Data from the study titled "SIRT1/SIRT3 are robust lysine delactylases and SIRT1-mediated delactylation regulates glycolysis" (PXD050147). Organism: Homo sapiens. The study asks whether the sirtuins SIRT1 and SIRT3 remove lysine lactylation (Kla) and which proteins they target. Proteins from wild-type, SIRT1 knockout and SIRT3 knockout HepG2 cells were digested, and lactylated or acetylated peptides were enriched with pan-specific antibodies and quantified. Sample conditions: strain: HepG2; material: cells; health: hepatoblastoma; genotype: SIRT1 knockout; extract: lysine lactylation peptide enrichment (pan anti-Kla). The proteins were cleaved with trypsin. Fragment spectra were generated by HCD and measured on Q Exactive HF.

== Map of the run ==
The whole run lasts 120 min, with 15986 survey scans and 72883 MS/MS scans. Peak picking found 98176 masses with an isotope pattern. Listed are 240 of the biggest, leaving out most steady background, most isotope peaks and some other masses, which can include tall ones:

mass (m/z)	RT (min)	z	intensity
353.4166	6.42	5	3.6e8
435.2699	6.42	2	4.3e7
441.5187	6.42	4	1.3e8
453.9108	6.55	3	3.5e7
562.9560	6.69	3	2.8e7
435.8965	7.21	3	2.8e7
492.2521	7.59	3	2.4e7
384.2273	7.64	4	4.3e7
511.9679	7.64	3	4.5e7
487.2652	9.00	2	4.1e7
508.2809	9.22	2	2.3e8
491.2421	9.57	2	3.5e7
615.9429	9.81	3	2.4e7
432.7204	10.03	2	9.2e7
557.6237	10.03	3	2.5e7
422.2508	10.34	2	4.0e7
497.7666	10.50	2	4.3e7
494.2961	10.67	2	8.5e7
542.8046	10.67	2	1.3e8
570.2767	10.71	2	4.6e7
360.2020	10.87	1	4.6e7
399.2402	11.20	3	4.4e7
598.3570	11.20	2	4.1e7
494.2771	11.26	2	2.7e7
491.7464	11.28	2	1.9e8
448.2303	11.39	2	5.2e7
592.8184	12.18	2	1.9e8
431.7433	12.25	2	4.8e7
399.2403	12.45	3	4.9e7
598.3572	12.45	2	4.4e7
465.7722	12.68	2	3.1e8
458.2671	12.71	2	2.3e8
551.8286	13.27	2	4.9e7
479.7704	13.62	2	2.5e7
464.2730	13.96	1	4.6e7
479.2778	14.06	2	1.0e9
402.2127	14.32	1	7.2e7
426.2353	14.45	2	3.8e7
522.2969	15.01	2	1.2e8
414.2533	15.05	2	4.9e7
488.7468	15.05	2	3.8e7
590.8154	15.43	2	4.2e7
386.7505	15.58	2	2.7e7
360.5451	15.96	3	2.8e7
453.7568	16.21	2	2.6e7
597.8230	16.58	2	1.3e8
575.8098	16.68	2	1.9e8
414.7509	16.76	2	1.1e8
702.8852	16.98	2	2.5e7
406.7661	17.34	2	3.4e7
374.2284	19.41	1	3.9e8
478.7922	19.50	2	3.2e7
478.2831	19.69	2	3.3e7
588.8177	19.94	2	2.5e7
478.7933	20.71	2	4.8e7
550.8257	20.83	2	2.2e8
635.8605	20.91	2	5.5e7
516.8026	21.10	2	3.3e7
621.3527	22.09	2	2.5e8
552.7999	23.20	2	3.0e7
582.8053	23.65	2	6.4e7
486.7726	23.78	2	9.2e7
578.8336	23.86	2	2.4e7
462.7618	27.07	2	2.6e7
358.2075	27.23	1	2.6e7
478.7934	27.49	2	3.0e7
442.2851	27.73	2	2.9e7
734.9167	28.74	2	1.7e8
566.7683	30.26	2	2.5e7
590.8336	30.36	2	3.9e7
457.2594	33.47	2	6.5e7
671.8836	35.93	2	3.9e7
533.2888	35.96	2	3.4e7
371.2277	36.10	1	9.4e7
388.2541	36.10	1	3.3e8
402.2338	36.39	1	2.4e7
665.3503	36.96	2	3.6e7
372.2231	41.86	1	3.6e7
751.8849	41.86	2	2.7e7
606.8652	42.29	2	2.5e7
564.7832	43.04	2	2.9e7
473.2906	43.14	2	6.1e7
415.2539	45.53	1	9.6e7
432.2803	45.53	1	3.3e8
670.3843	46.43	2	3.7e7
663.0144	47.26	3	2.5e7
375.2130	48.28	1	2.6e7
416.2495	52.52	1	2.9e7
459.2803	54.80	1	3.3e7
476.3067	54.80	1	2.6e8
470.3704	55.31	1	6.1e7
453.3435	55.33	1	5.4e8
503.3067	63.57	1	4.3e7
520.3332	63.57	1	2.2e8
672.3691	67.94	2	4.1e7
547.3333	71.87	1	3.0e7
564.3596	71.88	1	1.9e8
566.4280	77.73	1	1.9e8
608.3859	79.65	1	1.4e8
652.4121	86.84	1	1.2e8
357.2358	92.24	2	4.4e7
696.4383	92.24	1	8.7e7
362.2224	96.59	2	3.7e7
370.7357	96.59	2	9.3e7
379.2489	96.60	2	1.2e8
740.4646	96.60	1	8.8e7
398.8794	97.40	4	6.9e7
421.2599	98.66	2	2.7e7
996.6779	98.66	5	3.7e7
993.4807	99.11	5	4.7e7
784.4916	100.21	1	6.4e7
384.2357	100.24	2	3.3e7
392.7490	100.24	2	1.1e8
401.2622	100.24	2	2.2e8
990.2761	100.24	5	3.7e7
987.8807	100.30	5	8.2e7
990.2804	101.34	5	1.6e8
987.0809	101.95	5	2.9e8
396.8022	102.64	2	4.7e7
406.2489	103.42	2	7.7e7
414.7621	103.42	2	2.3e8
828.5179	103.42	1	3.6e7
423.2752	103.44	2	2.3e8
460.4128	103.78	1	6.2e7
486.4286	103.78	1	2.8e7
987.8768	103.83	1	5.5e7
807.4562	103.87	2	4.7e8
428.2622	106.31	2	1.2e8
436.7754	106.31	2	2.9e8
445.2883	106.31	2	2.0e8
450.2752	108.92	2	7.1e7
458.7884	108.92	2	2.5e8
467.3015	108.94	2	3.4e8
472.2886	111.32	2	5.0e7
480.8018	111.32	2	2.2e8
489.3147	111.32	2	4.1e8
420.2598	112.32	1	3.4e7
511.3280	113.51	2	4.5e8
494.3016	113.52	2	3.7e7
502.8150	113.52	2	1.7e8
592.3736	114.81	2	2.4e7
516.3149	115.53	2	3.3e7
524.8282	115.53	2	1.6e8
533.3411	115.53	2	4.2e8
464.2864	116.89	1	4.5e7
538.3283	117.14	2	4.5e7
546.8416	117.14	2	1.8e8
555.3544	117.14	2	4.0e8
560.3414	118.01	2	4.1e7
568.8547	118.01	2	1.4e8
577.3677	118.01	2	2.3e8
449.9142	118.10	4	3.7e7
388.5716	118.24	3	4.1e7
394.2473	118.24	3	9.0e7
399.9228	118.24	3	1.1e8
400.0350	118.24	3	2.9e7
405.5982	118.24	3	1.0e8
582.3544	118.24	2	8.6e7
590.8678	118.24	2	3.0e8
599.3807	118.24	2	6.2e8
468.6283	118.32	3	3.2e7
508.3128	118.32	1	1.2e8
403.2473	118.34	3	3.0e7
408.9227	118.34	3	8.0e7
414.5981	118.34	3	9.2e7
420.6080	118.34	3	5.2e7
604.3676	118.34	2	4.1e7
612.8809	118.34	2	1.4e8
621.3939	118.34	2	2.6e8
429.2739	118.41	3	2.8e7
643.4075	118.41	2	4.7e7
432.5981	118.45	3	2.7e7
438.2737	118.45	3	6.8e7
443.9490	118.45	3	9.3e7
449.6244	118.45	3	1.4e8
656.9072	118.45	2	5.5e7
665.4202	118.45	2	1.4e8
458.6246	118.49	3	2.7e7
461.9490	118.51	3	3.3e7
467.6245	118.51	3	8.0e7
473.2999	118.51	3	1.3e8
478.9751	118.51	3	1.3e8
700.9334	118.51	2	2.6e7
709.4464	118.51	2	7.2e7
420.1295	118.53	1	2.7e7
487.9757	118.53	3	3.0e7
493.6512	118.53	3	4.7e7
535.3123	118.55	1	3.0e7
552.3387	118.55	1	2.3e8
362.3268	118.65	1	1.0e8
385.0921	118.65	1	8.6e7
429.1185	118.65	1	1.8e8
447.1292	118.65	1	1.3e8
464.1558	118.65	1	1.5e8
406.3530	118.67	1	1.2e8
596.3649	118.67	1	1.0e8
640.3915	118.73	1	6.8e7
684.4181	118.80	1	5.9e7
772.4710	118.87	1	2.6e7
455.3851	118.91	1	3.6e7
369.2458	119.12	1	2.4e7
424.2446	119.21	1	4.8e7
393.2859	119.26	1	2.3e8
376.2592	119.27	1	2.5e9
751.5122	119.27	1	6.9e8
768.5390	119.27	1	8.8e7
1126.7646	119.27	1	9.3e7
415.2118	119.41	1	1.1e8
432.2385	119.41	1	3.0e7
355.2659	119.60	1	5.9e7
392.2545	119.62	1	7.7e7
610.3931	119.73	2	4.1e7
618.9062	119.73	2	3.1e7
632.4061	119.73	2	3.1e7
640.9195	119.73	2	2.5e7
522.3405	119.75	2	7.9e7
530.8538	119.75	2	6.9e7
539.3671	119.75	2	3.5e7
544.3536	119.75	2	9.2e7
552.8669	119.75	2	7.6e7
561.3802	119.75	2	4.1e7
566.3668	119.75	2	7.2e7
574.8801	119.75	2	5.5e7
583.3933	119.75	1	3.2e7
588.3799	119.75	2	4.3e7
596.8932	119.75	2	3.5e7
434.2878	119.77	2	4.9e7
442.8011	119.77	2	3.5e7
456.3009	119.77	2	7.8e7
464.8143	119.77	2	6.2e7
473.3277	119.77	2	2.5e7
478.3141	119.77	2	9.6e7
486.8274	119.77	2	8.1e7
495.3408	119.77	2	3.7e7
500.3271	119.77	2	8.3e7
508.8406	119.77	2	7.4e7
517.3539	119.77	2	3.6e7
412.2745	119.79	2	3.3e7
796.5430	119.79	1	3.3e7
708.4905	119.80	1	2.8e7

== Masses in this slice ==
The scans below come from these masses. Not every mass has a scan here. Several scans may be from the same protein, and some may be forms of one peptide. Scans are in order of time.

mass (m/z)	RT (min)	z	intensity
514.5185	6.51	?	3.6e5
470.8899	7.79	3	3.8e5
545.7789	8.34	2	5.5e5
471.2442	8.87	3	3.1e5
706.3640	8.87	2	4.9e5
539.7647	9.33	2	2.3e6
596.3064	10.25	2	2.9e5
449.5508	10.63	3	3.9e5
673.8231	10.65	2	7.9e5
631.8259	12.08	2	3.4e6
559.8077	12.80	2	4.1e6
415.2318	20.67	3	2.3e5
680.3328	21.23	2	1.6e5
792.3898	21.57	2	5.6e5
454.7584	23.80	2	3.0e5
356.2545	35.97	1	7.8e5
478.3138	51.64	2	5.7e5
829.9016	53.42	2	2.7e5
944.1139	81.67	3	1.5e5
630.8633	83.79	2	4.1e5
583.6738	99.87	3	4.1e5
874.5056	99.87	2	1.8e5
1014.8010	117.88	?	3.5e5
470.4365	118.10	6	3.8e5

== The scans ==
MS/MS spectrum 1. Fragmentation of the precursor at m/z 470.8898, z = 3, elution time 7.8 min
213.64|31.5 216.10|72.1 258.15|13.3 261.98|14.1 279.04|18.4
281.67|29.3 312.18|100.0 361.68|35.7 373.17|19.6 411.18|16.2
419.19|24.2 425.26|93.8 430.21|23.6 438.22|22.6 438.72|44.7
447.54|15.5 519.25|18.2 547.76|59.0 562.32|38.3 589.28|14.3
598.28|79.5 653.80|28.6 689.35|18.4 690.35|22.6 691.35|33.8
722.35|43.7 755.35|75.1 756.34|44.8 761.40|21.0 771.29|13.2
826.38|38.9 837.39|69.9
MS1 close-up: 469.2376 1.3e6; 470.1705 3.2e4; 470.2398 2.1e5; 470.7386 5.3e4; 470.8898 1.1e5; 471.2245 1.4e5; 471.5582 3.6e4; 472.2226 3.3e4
Matched peaks: 216.10 (b2+) | 258.15 (internal GK[Lactyl]) | 281.67 (y4++) | 312.18 (y2+) | 361.68 (y5++) | 373.17 (internal GK[Lactyl]D) | 411.18 (internal C[Carbamidomethyl]HL) | 419.19 (y6++) | 425.26 (y3+) | 519.25 (y7++) | 547.76 (y8++) | 562.32 (y4+) | 589.28 (y9-H2O++) | 598.28 (y9++) | 653.80 (y10-NH3++) | 722.35 (y5+) | 837.39 (y6+)
Potential peptides:
#1 SQTGK[Lactyl]DC[Carbamidomethyl]HLHR, probability 90%
From: Probable JmjC domain-containing histone demethylation protein 2C (JMJD1C, Q15652)

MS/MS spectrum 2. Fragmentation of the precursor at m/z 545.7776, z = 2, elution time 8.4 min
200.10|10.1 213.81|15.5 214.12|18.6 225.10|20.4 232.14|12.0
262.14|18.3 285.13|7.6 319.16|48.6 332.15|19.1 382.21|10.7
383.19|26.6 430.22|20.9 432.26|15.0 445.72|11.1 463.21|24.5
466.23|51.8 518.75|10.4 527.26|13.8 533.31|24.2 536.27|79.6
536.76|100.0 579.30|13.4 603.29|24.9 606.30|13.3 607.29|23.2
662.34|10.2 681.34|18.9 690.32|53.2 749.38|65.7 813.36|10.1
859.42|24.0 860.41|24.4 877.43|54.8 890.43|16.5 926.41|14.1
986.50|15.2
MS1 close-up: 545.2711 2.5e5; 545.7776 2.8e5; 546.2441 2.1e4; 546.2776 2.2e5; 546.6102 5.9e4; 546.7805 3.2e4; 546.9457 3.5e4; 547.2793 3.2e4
Matched peaks: 214.12 (b2+) | 232.14 (y2+) | 430.22 (b7++) | 432.26 (y3+) | 533.31 (y4+) | 662.34 (y5+) | 749.38 (y6+) | 859.42 (b7+) | 860.41 (y7-NH3+) | 877.43 (y7+)
Potential peptides:
#1 NVQSETK[Lactyl]GR, probability 85%
#2 other, probability 15%
From: Helicase-like transcription factor (HLTF, Q14527)

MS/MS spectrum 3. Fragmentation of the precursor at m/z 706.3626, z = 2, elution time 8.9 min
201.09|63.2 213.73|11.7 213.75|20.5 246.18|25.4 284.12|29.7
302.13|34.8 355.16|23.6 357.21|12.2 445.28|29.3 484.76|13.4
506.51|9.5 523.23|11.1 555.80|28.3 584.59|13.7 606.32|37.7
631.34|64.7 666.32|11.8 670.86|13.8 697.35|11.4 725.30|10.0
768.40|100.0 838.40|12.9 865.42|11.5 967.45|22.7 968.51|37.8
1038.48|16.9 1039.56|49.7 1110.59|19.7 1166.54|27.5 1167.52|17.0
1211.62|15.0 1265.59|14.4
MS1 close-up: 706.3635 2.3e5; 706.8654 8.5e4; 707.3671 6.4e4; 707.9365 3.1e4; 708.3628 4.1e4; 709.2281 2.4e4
Matched peaks: 201.09 (b2+) | 246.18 (y2+) | 284.12 (b3-H2O+) | 302.13 (b3+) | 355.16 (b4-H2O+) | 357.21 (y3-NH3+) | 445.28 (y4+) | 484.76 (y8++) | 555.80 (y10++) | 606.32 (y11++) | 631.34 (y6+) | 670.86 (y12++) | 697.35 (p-H2O++) | 768.40 (y7+) | 838.40 (b8+) | 967.45 (b9+) | 968.51 (y8+) | 1038.48 (b10+) | 1039.56 (y9+) | 1110.59 (y10+) | 1166.54 (b11+) | 1211.62 (y11+) | 1265.59 (b12+)
Potential peptides:
#1 AETAAK[Lactyl]HGEAQVK, probability 75%
#2 other, probability 25%
From: Phosphoglycerate mutase 1 (PGAM1, P18669) (or a close relative), if the peptide is right

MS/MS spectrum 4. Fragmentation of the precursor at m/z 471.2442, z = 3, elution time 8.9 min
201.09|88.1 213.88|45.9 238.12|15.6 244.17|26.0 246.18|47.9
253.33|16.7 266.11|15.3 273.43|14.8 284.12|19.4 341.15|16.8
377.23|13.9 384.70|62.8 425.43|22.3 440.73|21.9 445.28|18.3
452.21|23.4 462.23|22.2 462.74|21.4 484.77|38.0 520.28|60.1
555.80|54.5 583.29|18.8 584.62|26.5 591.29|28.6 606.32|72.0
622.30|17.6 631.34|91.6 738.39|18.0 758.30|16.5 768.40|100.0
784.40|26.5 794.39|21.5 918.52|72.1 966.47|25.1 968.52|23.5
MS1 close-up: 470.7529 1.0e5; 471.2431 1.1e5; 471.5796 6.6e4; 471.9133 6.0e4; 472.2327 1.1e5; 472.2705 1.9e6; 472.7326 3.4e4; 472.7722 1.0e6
Matched peaks: 201.09 (b2+) | 246.18 (y2+) | 384.70 (y7++) | 445.28 (y4+) | 484.77 (y8++) | 520.28 (y9++) | 555.80 (y10++) | 606.32 (y11++) | 631.34 (y6+) | 768.40 (y7+) | 968.52 (y8+)
Potential peptides:
#1 AETAAK[Lactyl]HGEAQVK, probability 75%
#2 other, probability 25%
From: Phosphoglycerate mutase 1 (PGAM1, P18669) (or a close relative), if the peptide is right

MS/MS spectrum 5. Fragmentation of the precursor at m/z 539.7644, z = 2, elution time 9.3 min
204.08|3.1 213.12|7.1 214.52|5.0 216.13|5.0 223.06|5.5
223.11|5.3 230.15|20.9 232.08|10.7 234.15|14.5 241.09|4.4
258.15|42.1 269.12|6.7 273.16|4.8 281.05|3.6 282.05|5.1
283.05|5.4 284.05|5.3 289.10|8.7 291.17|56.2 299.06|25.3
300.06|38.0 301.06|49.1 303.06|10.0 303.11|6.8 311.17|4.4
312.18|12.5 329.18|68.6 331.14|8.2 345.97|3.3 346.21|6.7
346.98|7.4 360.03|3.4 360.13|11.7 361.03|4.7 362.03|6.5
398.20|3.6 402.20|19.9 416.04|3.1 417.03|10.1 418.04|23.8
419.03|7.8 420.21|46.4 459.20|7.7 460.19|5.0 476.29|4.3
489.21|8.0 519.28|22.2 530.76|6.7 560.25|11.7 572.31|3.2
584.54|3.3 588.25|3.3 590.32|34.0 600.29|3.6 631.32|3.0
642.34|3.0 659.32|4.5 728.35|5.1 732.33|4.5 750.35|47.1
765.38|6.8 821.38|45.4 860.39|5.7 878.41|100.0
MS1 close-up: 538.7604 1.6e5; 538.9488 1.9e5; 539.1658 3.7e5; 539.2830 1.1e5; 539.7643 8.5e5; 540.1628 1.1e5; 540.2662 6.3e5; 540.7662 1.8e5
Matched peaks: 204.08 (internal AC[Carbamidomethyl]-CO) | 216.13 (y2-H2O+) | 230.15 (a2+) | 232.08 (internal AC[Carbamidomethyl]) | 234.15 (y2+) | 258.15 (b2+) | 273.16 (y3-H2O+) | 289.10 (internal GAC[Carbamidomethyl]) | 291.17 (y3+) | 303.11 (internal AC[Carbamidomethyl]A) | 311.17 (b3-H2O+) | 329.18 (b3+) | 331.14 (internal C[Carbamidomethyl]AV) | 360.13 (internal GAC[Carbamidomethyl]A) | 402.20 (y4-H2O+) | 420.21 (y4+) | 460.19 (internal C[Carbamidomethyl]AVE) | 489.21 (b4+) | 519.28 (y5+) | 530.76 (p-H2O++) | 560.25 (b5+) | 572.31 (y6-H2O+) | 590.32 (y6+) | 659.32 (b6+) | 750.35 (y7+) | 821.38 (y8+) | 860.39 (y9-H2O+) | 878.41 (y9+)
Potential peptides:
#1 K[Lactyl]GAC[Carbamidomethyl]AVEGSK, probability 90%
From: Helicase-like transcription factor (HLTF, Q14527)

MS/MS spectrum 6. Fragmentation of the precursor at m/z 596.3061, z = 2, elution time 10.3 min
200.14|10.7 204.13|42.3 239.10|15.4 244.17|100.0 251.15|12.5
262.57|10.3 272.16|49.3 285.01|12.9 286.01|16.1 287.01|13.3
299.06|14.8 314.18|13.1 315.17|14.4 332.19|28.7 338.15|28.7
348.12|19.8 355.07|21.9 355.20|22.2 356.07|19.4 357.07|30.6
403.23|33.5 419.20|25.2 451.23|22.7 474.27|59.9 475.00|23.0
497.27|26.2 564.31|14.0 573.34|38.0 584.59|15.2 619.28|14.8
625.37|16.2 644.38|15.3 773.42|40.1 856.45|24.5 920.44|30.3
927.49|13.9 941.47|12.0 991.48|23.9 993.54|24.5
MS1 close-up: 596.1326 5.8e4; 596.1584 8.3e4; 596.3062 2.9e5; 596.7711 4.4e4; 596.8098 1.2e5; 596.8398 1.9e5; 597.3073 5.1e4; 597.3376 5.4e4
Matched peaks: 204.13 (y2+) | 244.17 (a2+) | 272.16 (b2+) | 314.18 (y7-NH3++) | 315.17 (y3-NH3+) | 332.19 (y3+) | 348.12 (internal AM[Oxidation]E) | 355.20 (b3-CH4SO+) | 403.23 (y4+) | 419.20 (b3+) | 474.27 (y5+) | 564.31 (p-CH4SO++) | 573.34 (y6+) | 619.28 (b5+) | 644.38 (y7+) | 773.42 (y8+) | 856.45 (y9-CH4SO+) | 920.44 (y9+) | 927.49 (y10-CH4SO+) | 991.48 (y10+)
Potential peptides:
#1 K[Lactyl]AM[Oxidation]EAVAAQGK, probability 75%
#2 other, probability 25%
From: Phosphoglycerate mutase 1 (PGAM1, P18669) (or a close relative), if the peptide is right

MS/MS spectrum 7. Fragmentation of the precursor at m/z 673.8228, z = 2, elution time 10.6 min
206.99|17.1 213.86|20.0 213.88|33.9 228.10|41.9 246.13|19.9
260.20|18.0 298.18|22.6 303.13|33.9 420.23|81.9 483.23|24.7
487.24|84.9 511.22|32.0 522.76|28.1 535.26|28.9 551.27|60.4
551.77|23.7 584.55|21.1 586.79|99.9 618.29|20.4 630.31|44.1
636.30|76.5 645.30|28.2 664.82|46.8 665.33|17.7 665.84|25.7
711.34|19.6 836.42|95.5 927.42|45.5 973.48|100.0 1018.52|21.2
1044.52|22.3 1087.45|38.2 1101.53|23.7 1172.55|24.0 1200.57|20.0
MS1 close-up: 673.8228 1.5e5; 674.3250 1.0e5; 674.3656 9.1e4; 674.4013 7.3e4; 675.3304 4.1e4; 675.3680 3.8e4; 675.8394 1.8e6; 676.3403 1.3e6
Matched peaks: 228.10 (b3-H2O+) | 260.20 (y2+) | 303.13 (b4+) | 420.23 (y3+) | 483.23 (a6+) | 487.24 (y7++) | 511.22 (b6+) | 522.76 (y8++) | 535.26 (y4+) | 551.27 (y9++) | 586.79 (y10++) | 618.29 (y5-H2O+) | 630.31 (y11++) | 636.30 (y5+) | 664.82 (p-H2O++) | 711.34 (b7+) | 836.42 (y6+) | 927.42 (b9+) | 973.48 (y7+) | 1044.52 (y8+) | 1087.45 (b10+) | 1101.53 (y9+)
Potential peptides:
#1 SSAGAHK[Lactyl]TDC[Carbamidomethyl]LK, probability 90%
From: Probable JmjC domain-containing histone demethylation protein 2C (JMJD1C, Q15652)

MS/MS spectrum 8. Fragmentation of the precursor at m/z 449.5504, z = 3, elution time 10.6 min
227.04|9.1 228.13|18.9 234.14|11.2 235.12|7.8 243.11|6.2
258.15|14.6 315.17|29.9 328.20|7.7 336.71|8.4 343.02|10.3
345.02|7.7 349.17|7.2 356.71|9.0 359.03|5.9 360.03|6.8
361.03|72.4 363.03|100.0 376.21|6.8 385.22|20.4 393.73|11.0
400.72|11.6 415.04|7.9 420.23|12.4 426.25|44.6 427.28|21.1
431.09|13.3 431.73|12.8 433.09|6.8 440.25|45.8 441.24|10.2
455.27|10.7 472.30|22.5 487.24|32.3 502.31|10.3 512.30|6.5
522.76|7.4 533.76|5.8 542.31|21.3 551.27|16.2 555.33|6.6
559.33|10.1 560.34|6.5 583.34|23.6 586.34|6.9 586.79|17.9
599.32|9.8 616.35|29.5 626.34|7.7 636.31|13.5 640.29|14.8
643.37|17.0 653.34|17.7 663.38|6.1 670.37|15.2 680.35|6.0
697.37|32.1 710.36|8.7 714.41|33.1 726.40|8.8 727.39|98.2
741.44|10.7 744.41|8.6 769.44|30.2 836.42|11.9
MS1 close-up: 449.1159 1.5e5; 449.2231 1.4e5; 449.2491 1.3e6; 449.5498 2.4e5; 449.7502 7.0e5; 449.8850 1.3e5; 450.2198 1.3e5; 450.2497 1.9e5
Matched peaks: 420.23 (y3+) | 487.24 (y7++) | 522.76 (y8++) | 551.27 (y9++) | 586.79 (y10++) | 636.31 (y5+) | 836.42 (y6+)
Potential peptides:
#1 SSAGAHK[Lactyl]TDC[Carbamidomethyl]LK, probability 40%
#2 other, probability 60%
From: Probable JmjC domain-containing histone demethylation protein 2C (JMJD1C, Q15652), if the peptide is right

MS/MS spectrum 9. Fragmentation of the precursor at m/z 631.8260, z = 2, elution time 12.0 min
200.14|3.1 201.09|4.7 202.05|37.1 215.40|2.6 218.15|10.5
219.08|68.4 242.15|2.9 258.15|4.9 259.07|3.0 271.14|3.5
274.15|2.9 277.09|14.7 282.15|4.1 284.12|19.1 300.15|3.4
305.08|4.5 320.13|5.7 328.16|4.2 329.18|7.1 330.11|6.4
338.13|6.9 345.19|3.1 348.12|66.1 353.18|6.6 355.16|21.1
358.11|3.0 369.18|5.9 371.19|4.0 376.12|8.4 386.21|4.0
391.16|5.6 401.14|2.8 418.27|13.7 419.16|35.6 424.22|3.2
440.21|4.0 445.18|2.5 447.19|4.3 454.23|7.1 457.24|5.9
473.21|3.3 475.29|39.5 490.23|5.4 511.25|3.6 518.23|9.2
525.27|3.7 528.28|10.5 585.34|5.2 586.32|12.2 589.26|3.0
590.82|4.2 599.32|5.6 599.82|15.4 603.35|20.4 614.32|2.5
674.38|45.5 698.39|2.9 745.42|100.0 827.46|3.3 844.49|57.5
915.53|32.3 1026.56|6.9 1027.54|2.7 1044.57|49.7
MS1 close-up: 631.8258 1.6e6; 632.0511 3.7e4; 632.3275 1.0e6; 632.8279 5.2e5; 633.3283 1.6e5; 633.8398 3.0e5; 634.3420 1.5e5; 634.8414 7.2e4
Matched peaks: 200.14 (y2-H2O+) | 201.09 (internal EA) | 218.15 (y2+) | 219.08 (b2+) | 242.15 (internal AVA) | 258.15 (internal GK[Lactyl]) | 259.07 (internal M[Oxidation]E-H2O) | 271.14 (internal AAQ) | 277.09 (internal M[Oxidation]E) | 282.15 (internal EAV-H2O) | 284.12 (b3-CH4SO+) | 300.15 (internal EAV) | 320.13 (a3+) | 328.16 (internal AAQG) | 329.18 (y6-NH3++) | 330.11 (b3-H2O+) | 348.12 (b3+) | 355.16 (b4-CH4SO+) | 371.19 (internal EAVA) | 386.21 (internal QGK[Lactyl]) | 391.16 (a4+) | 418.27 (y3+) | 419.16 (b4+) | 447.19 (internal M[Oxidation]EAV) | 454.23 (b5-CH4SO+) | 457.24 (internal AQGK[Lactyl]) | 475.29 (y4+) | 490.23 (a5+) | 518.23 (b5+) | 525.27 (b6-CH4SO+) | 586.32 (y5-NH3+) | 589.26 (b6+) | 599.82 (p-CH4SO++) | 603.35 (y5+) | 674.38 (y6+) | 745.42 (y7+) | 827.46 (y8-NH3+) | 844.49 (y8+) | 915.53 (y9+) | 1026.56 (y10-H2O+) | 1027.54 (y10-NH3+) | 1044.57 (y10+)
Potential peptides:
#1 AM[Oxidation]EAVAAQGK[Lactyl]AK, probability 75%
#2 other, probability 25%
From: Phosphoglycerate mutase 1 (PGAM1, P18669) (or a close relative), if the peptide is right

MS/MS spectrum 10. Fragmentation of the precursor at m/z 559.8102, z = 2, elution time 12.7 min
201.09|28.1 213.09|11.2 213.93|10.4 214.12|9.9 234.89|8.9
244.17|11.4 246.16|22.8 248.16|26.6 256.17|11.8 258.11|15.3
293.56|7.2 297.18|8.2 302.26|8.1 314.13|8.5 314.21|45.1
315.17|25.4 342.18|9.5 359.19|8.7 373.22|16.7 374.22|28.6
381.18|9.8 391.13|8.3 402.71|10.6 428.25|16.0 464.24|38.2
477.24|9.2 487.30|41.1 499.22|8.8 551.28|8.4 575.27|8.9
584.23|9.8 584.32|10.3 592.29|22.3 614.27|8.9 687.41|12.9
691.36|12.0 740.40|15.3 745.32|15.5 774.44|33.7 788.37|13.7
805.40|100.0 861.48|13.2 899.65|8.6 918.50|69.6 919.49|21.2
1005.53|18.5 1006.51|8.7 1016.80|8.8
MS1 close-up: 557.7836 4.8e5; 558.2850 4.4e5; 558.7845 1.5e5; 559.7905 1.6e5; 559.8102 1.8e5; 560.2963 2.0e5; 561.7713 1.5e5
Matched peaks: 248.16 (y2+) | 297.18 (b2-NH3+) | 314.21 (b2+) | 315.17 (internal VQS) | 342.18 (internal NVQ) | 359.19 (y3-H2O+) | 428.25 (b3+) | 464.24 (y4+) | 575.27 (y5-NH3+) | 592.29 (y5+) | 691.36 (y6+) | 788.37 (y7-NH3+) | 805.40 (y7+) | 1005.53 (y8+)
Potential peptides:
#1 LK[Lactyl]NVQSETK, probability 90%
From: Helicase-like transcription factor (HLTF, Q14527)

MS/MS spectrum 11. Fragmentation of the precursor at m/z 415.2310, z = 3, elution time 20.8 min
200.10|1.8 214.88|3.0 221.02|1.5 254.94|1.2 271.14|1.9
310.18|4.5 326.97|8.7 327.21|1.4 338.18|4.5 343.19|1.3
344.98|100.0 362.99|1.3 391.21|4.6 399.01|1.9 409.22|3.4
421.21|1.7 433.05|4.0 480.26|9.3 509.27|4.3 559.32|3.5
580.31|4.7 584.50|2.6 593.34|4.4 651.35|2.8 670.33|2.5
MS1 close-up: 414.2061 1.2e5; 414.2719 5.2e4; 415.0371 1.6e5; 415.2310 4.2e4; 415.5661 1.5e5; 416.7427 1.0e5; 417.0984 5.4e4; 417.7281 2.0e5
Matched peaks: 271.14 (internal AAQ) | 310.18 (y2+) | 338.18 (b2+) | 391.21 (b3-H2O+) | 409.22 (b3+) | 421.21 (y3-NH3+) | 480.26 (b4+) | 509.27 (y4+) | 580.31 (y5+) | 593.34 (b5+) | 651.35 (y6+)
Potential peptides:
#1 HK[Lactyl]AALAAAQYK, probability 90%
From: Probable JmjC domain-containing histone demethylation protein 2C (JMJD1C, Q15652)

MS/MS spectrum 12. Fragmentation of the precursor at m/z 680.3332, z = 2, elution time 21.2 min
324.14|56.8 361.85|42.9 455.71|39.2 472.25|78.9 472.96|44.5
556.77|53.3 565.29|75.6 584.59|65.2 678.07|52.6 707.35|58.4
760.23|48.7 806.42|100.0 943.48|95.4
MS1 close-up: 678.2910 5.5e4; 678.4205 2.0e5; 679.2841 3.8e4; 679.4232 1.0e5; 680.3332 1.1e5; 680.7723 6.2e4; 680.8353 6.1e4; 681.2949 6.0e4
Matched peaks: 324.14 (internal WH) | 472.25 (y8++) | 556.77 (y9-NH3++) | 565.29 (y9++) | 707.35 (y6+) | 806.42 (y7+) | 943.48 (y8+)
Potential peptides:
#1 TEWHVEK[Lactyl]SSGK, probability 35%
#2 other, probability 65%
From: Probable JmjC domain-containing histone demethylation protein 2C (JMJD1C, Q15652), if the peptide is right

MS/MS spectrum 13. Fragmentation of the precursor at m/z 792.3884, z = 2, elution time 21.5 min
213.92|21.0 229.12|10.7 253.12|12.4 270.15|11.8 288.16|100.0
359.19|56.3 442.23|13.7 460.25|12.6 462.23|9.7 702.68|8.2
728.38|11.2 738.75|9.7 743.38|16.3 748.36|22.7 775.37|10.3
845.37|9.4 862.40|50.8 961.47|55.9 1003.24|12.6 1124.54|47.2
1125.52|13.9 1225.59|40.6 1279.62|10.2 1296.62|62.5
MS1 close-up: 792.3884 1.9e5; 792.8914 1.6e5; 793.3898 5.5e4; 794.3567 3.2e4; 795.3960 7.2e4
Matched peaks: 270.15 (b2-H2O+) | 288.16 (b2+) | 359.19 (b3+) | 442.23 (b4-H2O+) | 460.25 (b4+) | 462.23 (y4+) | 748.36 (y7+) | 845.37 (y8-NH3+) | 862.40 (y8+) | 961.47 (y9+) | 1124.54 (y10+) | 1225.59 (y11+) | 1296.62 (y12+)
Potential peptides:
#1 SK[Lactyl]ATYVNSQATGER, probability 90%
From: Probable JmjC domain-containing histone demethylation protein 2C (JMJD1C, Q15652)

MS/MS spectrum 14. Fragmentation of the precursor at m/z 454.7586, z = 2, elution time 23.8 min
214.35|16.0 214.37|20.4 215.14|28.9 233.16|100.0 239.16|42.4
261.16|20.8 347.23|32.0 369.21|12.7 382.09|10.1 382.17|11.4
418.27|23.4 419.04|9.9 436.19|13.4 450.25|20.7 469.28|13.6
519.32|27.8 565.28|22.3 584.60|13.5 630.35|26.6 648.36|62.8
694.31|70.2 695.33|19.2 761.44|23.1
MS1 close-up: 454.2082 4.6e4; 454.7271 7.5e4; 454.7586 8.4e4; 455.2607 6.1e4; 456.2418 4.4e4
Matched peaks: 233.16 (a2+) | 261.16 (b2+) | 347.23 (y2+) | 418.27 (y3+) | 519.32 (y4+) | 630.35 (y5-H2O+) | 648.36 (y5+) | 761.44 (y6+)
Potential peptides:
#1 FLETAK[Lactyl]K, probability 85%
#2 FLETAKK[Lactyl], probability 5%
Too few site-determining ions to place the modification firmly.
From: Probable JmjC domain-containing histone demethylation protein 2C (JMJD1C, Q15652)

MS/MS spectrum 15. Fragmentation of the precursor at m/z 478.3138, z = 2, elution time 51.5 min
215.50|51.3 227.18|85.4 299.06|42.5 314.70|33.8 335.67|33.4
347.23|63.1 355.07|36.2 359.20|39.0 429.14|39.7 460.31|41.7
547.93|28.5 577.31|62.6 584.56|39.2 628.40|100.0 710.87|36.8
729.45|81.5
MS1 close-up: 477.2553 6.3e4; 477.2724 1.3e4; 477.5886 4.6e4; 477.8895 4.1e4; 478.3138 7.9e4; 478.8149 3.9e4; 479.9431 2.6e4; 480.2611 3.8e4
Matched peaks: 227.18 (b2+) | 314.70 (y5++) | 347.23 (y2+) | 460.31 (y3+) | 628.40 (y5+) | 729.45 (y6+)
Potential peptides:
#1 ILTPALK[Lactyl]K, probability 80%
#2 ILTPALKK[Lactyl], probability 10%
Too few site-determining ions to place the modification firmly.
From: Selenocysteine-specific elongation factor (EEFSEC, P57772)

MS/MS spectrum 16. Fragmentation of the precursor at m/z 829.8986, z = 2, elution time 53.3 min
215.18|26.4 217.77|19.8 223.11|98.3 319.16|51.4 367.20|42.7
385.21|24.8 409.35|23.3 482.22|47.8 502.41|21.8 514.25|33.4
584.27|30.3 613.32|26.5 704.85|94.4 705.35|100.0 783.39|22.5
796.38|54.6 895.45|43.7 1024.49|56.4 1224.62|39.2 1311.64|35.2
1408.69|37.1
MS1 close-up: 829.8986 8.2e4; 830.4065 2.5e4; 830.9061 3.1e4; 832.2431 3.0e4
Matched peaks: 223.11 (a2+) | 319.16 (y3+) | 367.20 (internal PSK[Lactyl]-H2O) | 385.21 (internal PSK[Lactyl]) | 482.22 (y4+) | 514.25 (internal PSK[Lactyl]E) | 613.32 (internal PSK[Lactyl]EV) | 704.85 (y12++) | 705.35 (y12++ isotope) | 796.38 (y7+) | 895.45 (y8+) | 1024.49 (y9+) | 1224.62 (y10+) | 1311.64 (y11+) | 1408.69 (y12+)
Potential peptides:
#1 SYPSK[Lactyl]EVSNIYGDK, probability 90%
From: Probable JmjC domain-containing histone demethylation protein 2C (JMJD1C, Q15652)

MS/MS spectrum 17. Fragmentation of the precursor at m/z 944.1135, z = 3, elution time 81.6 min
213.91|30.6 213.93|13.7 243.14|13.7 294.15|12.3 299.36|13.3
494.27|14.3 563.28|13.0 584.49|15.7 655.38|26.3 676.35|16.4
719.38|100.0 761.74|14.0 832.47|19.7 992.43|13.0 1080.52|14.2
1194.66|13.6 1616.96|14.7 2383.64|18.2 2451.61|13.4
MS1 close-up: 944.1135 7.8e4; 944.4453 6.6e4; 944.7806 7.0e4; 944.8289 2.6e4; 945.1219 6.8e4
Matched peaks: 243.14 (internal IE) | 294.15 (y2+) | 494.27 (y3+) | 563.28 (b5+) | 655.38 (y5-CH4SO+) | 719.38 (y5+) | 832.47 (y6+)
Potential peptides:
#1 TAVQYIESSDSEEIETSELPQK[Lactyl]M[Oxidation]K, probability 40%
#2 other, probability 60%
From: Helicase-like transcription factor (HLTF, Q14527), if the peptide is right

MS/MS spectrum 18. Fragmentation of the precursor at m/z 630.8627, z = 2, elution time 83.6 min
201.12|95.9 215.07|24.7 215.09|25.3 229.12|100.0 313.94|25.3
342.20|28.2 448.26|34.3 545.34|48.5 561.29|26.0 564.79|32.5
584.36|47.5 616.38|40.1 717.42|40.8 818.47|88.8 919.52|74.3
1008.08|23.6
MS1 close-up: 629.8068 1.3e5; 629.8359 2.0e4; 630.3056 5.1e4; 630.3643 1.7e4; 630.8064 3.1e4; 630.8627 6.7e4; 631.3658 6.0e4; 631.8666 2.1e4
Matched peaks: 201.12 (a2+) | 229.12 (b2+) | 342.20 (b3+) | 545.34 (y4+) | 616.38 (y5+) | 717.42 (y6+) | 818.47 (y7+) | 919.52 (y8+)
Potential peptides:
#1 DLLTTTAGK[Lactyl]LR, probability 90%
From: Probable JmjC domain-containing histone demethylation protein 2C (JMJD1C, Q15652)

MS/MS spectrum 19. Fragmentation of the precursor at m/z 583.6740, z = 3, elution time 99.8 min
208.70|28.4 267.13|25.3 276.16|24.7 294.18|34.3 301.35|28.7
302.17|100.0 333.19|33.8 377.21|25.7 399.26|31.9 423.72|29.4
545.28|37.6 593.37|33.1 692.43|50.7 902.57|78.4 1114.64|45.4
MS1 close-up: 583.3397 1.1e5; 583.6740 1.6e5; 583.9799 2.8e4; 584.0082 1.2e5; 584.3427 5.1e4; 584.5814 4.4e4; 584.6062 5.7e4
Matched peaks: 294.18 (y2+) | 302.17 (b2+) | 333.19 (internal FGK) | 399.26 (internal IVSV) | 423.72 (b7++) | 593.37 (y5+) | 692.43 (y6+) | 902.57 (y8+)
Potential peptides:
#1 TK[Lactyl]FGKPDPIVSVIFK picked at isotope +1, probability 35%
#2 other, probability 65%
From: Myoferlin (MYOF, Q9NZM1), if the peptide is right

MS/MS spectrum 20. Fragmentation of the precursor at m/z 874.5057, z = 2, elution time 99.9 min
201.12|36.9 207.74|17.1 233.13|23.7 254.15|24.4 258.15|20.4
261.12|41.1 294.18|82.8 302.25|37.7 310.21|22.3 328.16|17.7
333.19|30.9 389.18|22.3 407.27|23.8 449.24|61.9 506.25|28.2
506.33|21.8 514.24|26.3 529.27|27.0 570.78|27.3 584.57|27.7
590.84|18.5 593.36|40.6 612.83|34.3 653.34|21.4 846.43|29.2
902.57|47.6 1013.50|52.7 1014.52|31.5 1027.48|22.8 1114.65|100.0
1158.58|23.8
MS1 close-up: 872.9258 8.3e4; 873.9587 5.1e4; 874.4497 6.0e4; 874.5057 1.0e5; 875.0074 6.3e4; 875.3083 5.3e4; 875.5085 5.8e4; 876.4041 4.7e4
Matched peaks: 294.18 (y2+) | 310.21 (internal PIV) | 407.27 (y3+) | 449.24 (b3+) | 506.25 (b4+) | 506.33 (y4+) | 593.36 (y5+) | 612.83 (b11-H2O++) | 846.43 (b7+) | 902.57 (y8+) | 1114.65 (y10+)
Potential peptides:
#1 TK[Lactyl]FGKPDPIVSVIFK, probability 70%
#2 other, probability 30%
From: Myoferlin (MYOF, Q9NZM1), if the peptide is right

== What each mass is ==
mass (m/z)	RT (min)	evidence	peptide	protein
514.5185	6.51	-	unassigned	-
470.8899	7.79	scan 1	SQTGK[Lactyl]DC[Carbamidomethyl]HLHR	JMJD1C
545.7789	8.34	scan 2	NVQSETK[Lactyl]GR	HLTF
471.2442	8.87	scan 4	AETAAK[Lactyl]HGEAQVK (uncertain)	PGAM1 (or a close relative), if the peptide is right
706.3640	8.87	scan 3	AETAAK[Lactyl]HGEAQVK (uncertain)	PGAM1 (or a close relative), if the peptide is right
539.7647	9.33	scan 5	K[Lactyl]GAC[Carbamidomethyl]AVEGSK	HLTF
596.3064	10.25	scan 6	K[Lactyl]AM[Oxidation]EAVAAQGK (uncertain)	PGAM1 (or a close relative), if the peptide is right
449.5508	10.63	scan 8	SSAGAHK[Lactyl]TDC[Carbamidomethyl]LK (only a guess)	JMJD1C, if the peptide is right
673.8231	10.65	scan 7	SSAGAHK[Lactyl]TDC[Carbamidomethyl]LK	JMJD1C
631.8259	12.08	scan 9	AM[Oxidation]EAVAAQGK[Lactyl]AK (uncertain)	PGAM1 (or a close relative), if the peptide is right
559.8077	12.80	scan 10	LK[Lactyl]NVQSETK	HLTF
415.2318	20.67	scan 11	HK[Lactyl]AALAAAQYK	JMJD1C
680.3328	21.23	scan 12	TEWHVEK[Lactyl]SSGK (only a guess)	JMJD1C, if the peptide is right
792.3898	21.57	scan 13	SK[Lactyl]ATYVNSQATGER	JMJD1C
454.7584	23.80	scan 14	FLETAK[Lactyl]K (site uncertain)	JMJD1C
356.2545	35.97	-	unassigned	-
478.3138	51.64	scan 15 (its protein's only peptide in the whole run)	ILTPALK[Lactyl]K (site uncertain)	EEFSEC (rests on one peptide)
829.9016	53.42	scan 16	SYPSK[Lactyl]EVSNIYGDK	JMJD1C
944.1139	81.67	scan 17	TAVQYIESSDSEEIETSELPQK[Lactyl]M[Oxidation]K (only a guess)	HLTF, if the peptide is right
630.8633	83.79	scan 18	DLLTTTAGK[Lactyl]LR	JMJD1C
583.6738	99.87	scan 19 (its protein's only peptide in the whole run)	TK[Lactyl]FGKPDPIVSVIFK picked at isotope +1 (only a guess)	MYOF, if the peptide is right (rests on one peptide)
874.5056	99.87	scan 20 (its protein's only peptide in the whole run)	TK[Lactyl]FGKPDPIVSVIFK (uncertain)	MYOF, if the peptide is right (rests on one peptide)
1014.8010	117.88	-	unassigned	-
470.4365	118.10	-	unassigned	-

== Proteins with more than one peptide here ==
- Scans 1, 7, 11, 13, 14, 16 and 18: 7 peptides of Probable JmjC domain-containing histone demethylation protein 2C (JMJD1C, Q15652). These scans cover residues 553-559, 658-671, 984-994, 1108-1121, 1333-1344, 1485-1495 and 2068-2078 of its 2540 residues. Scans 8 and 12 may belong here too.
- Scans 2, 5 and 10: 3 peptides of Helicase-like transcription factor (HLTF, Q14527). These scans cover residues 416-426 and 458-467 of its 1009 residues. Scan 17 may belong here too.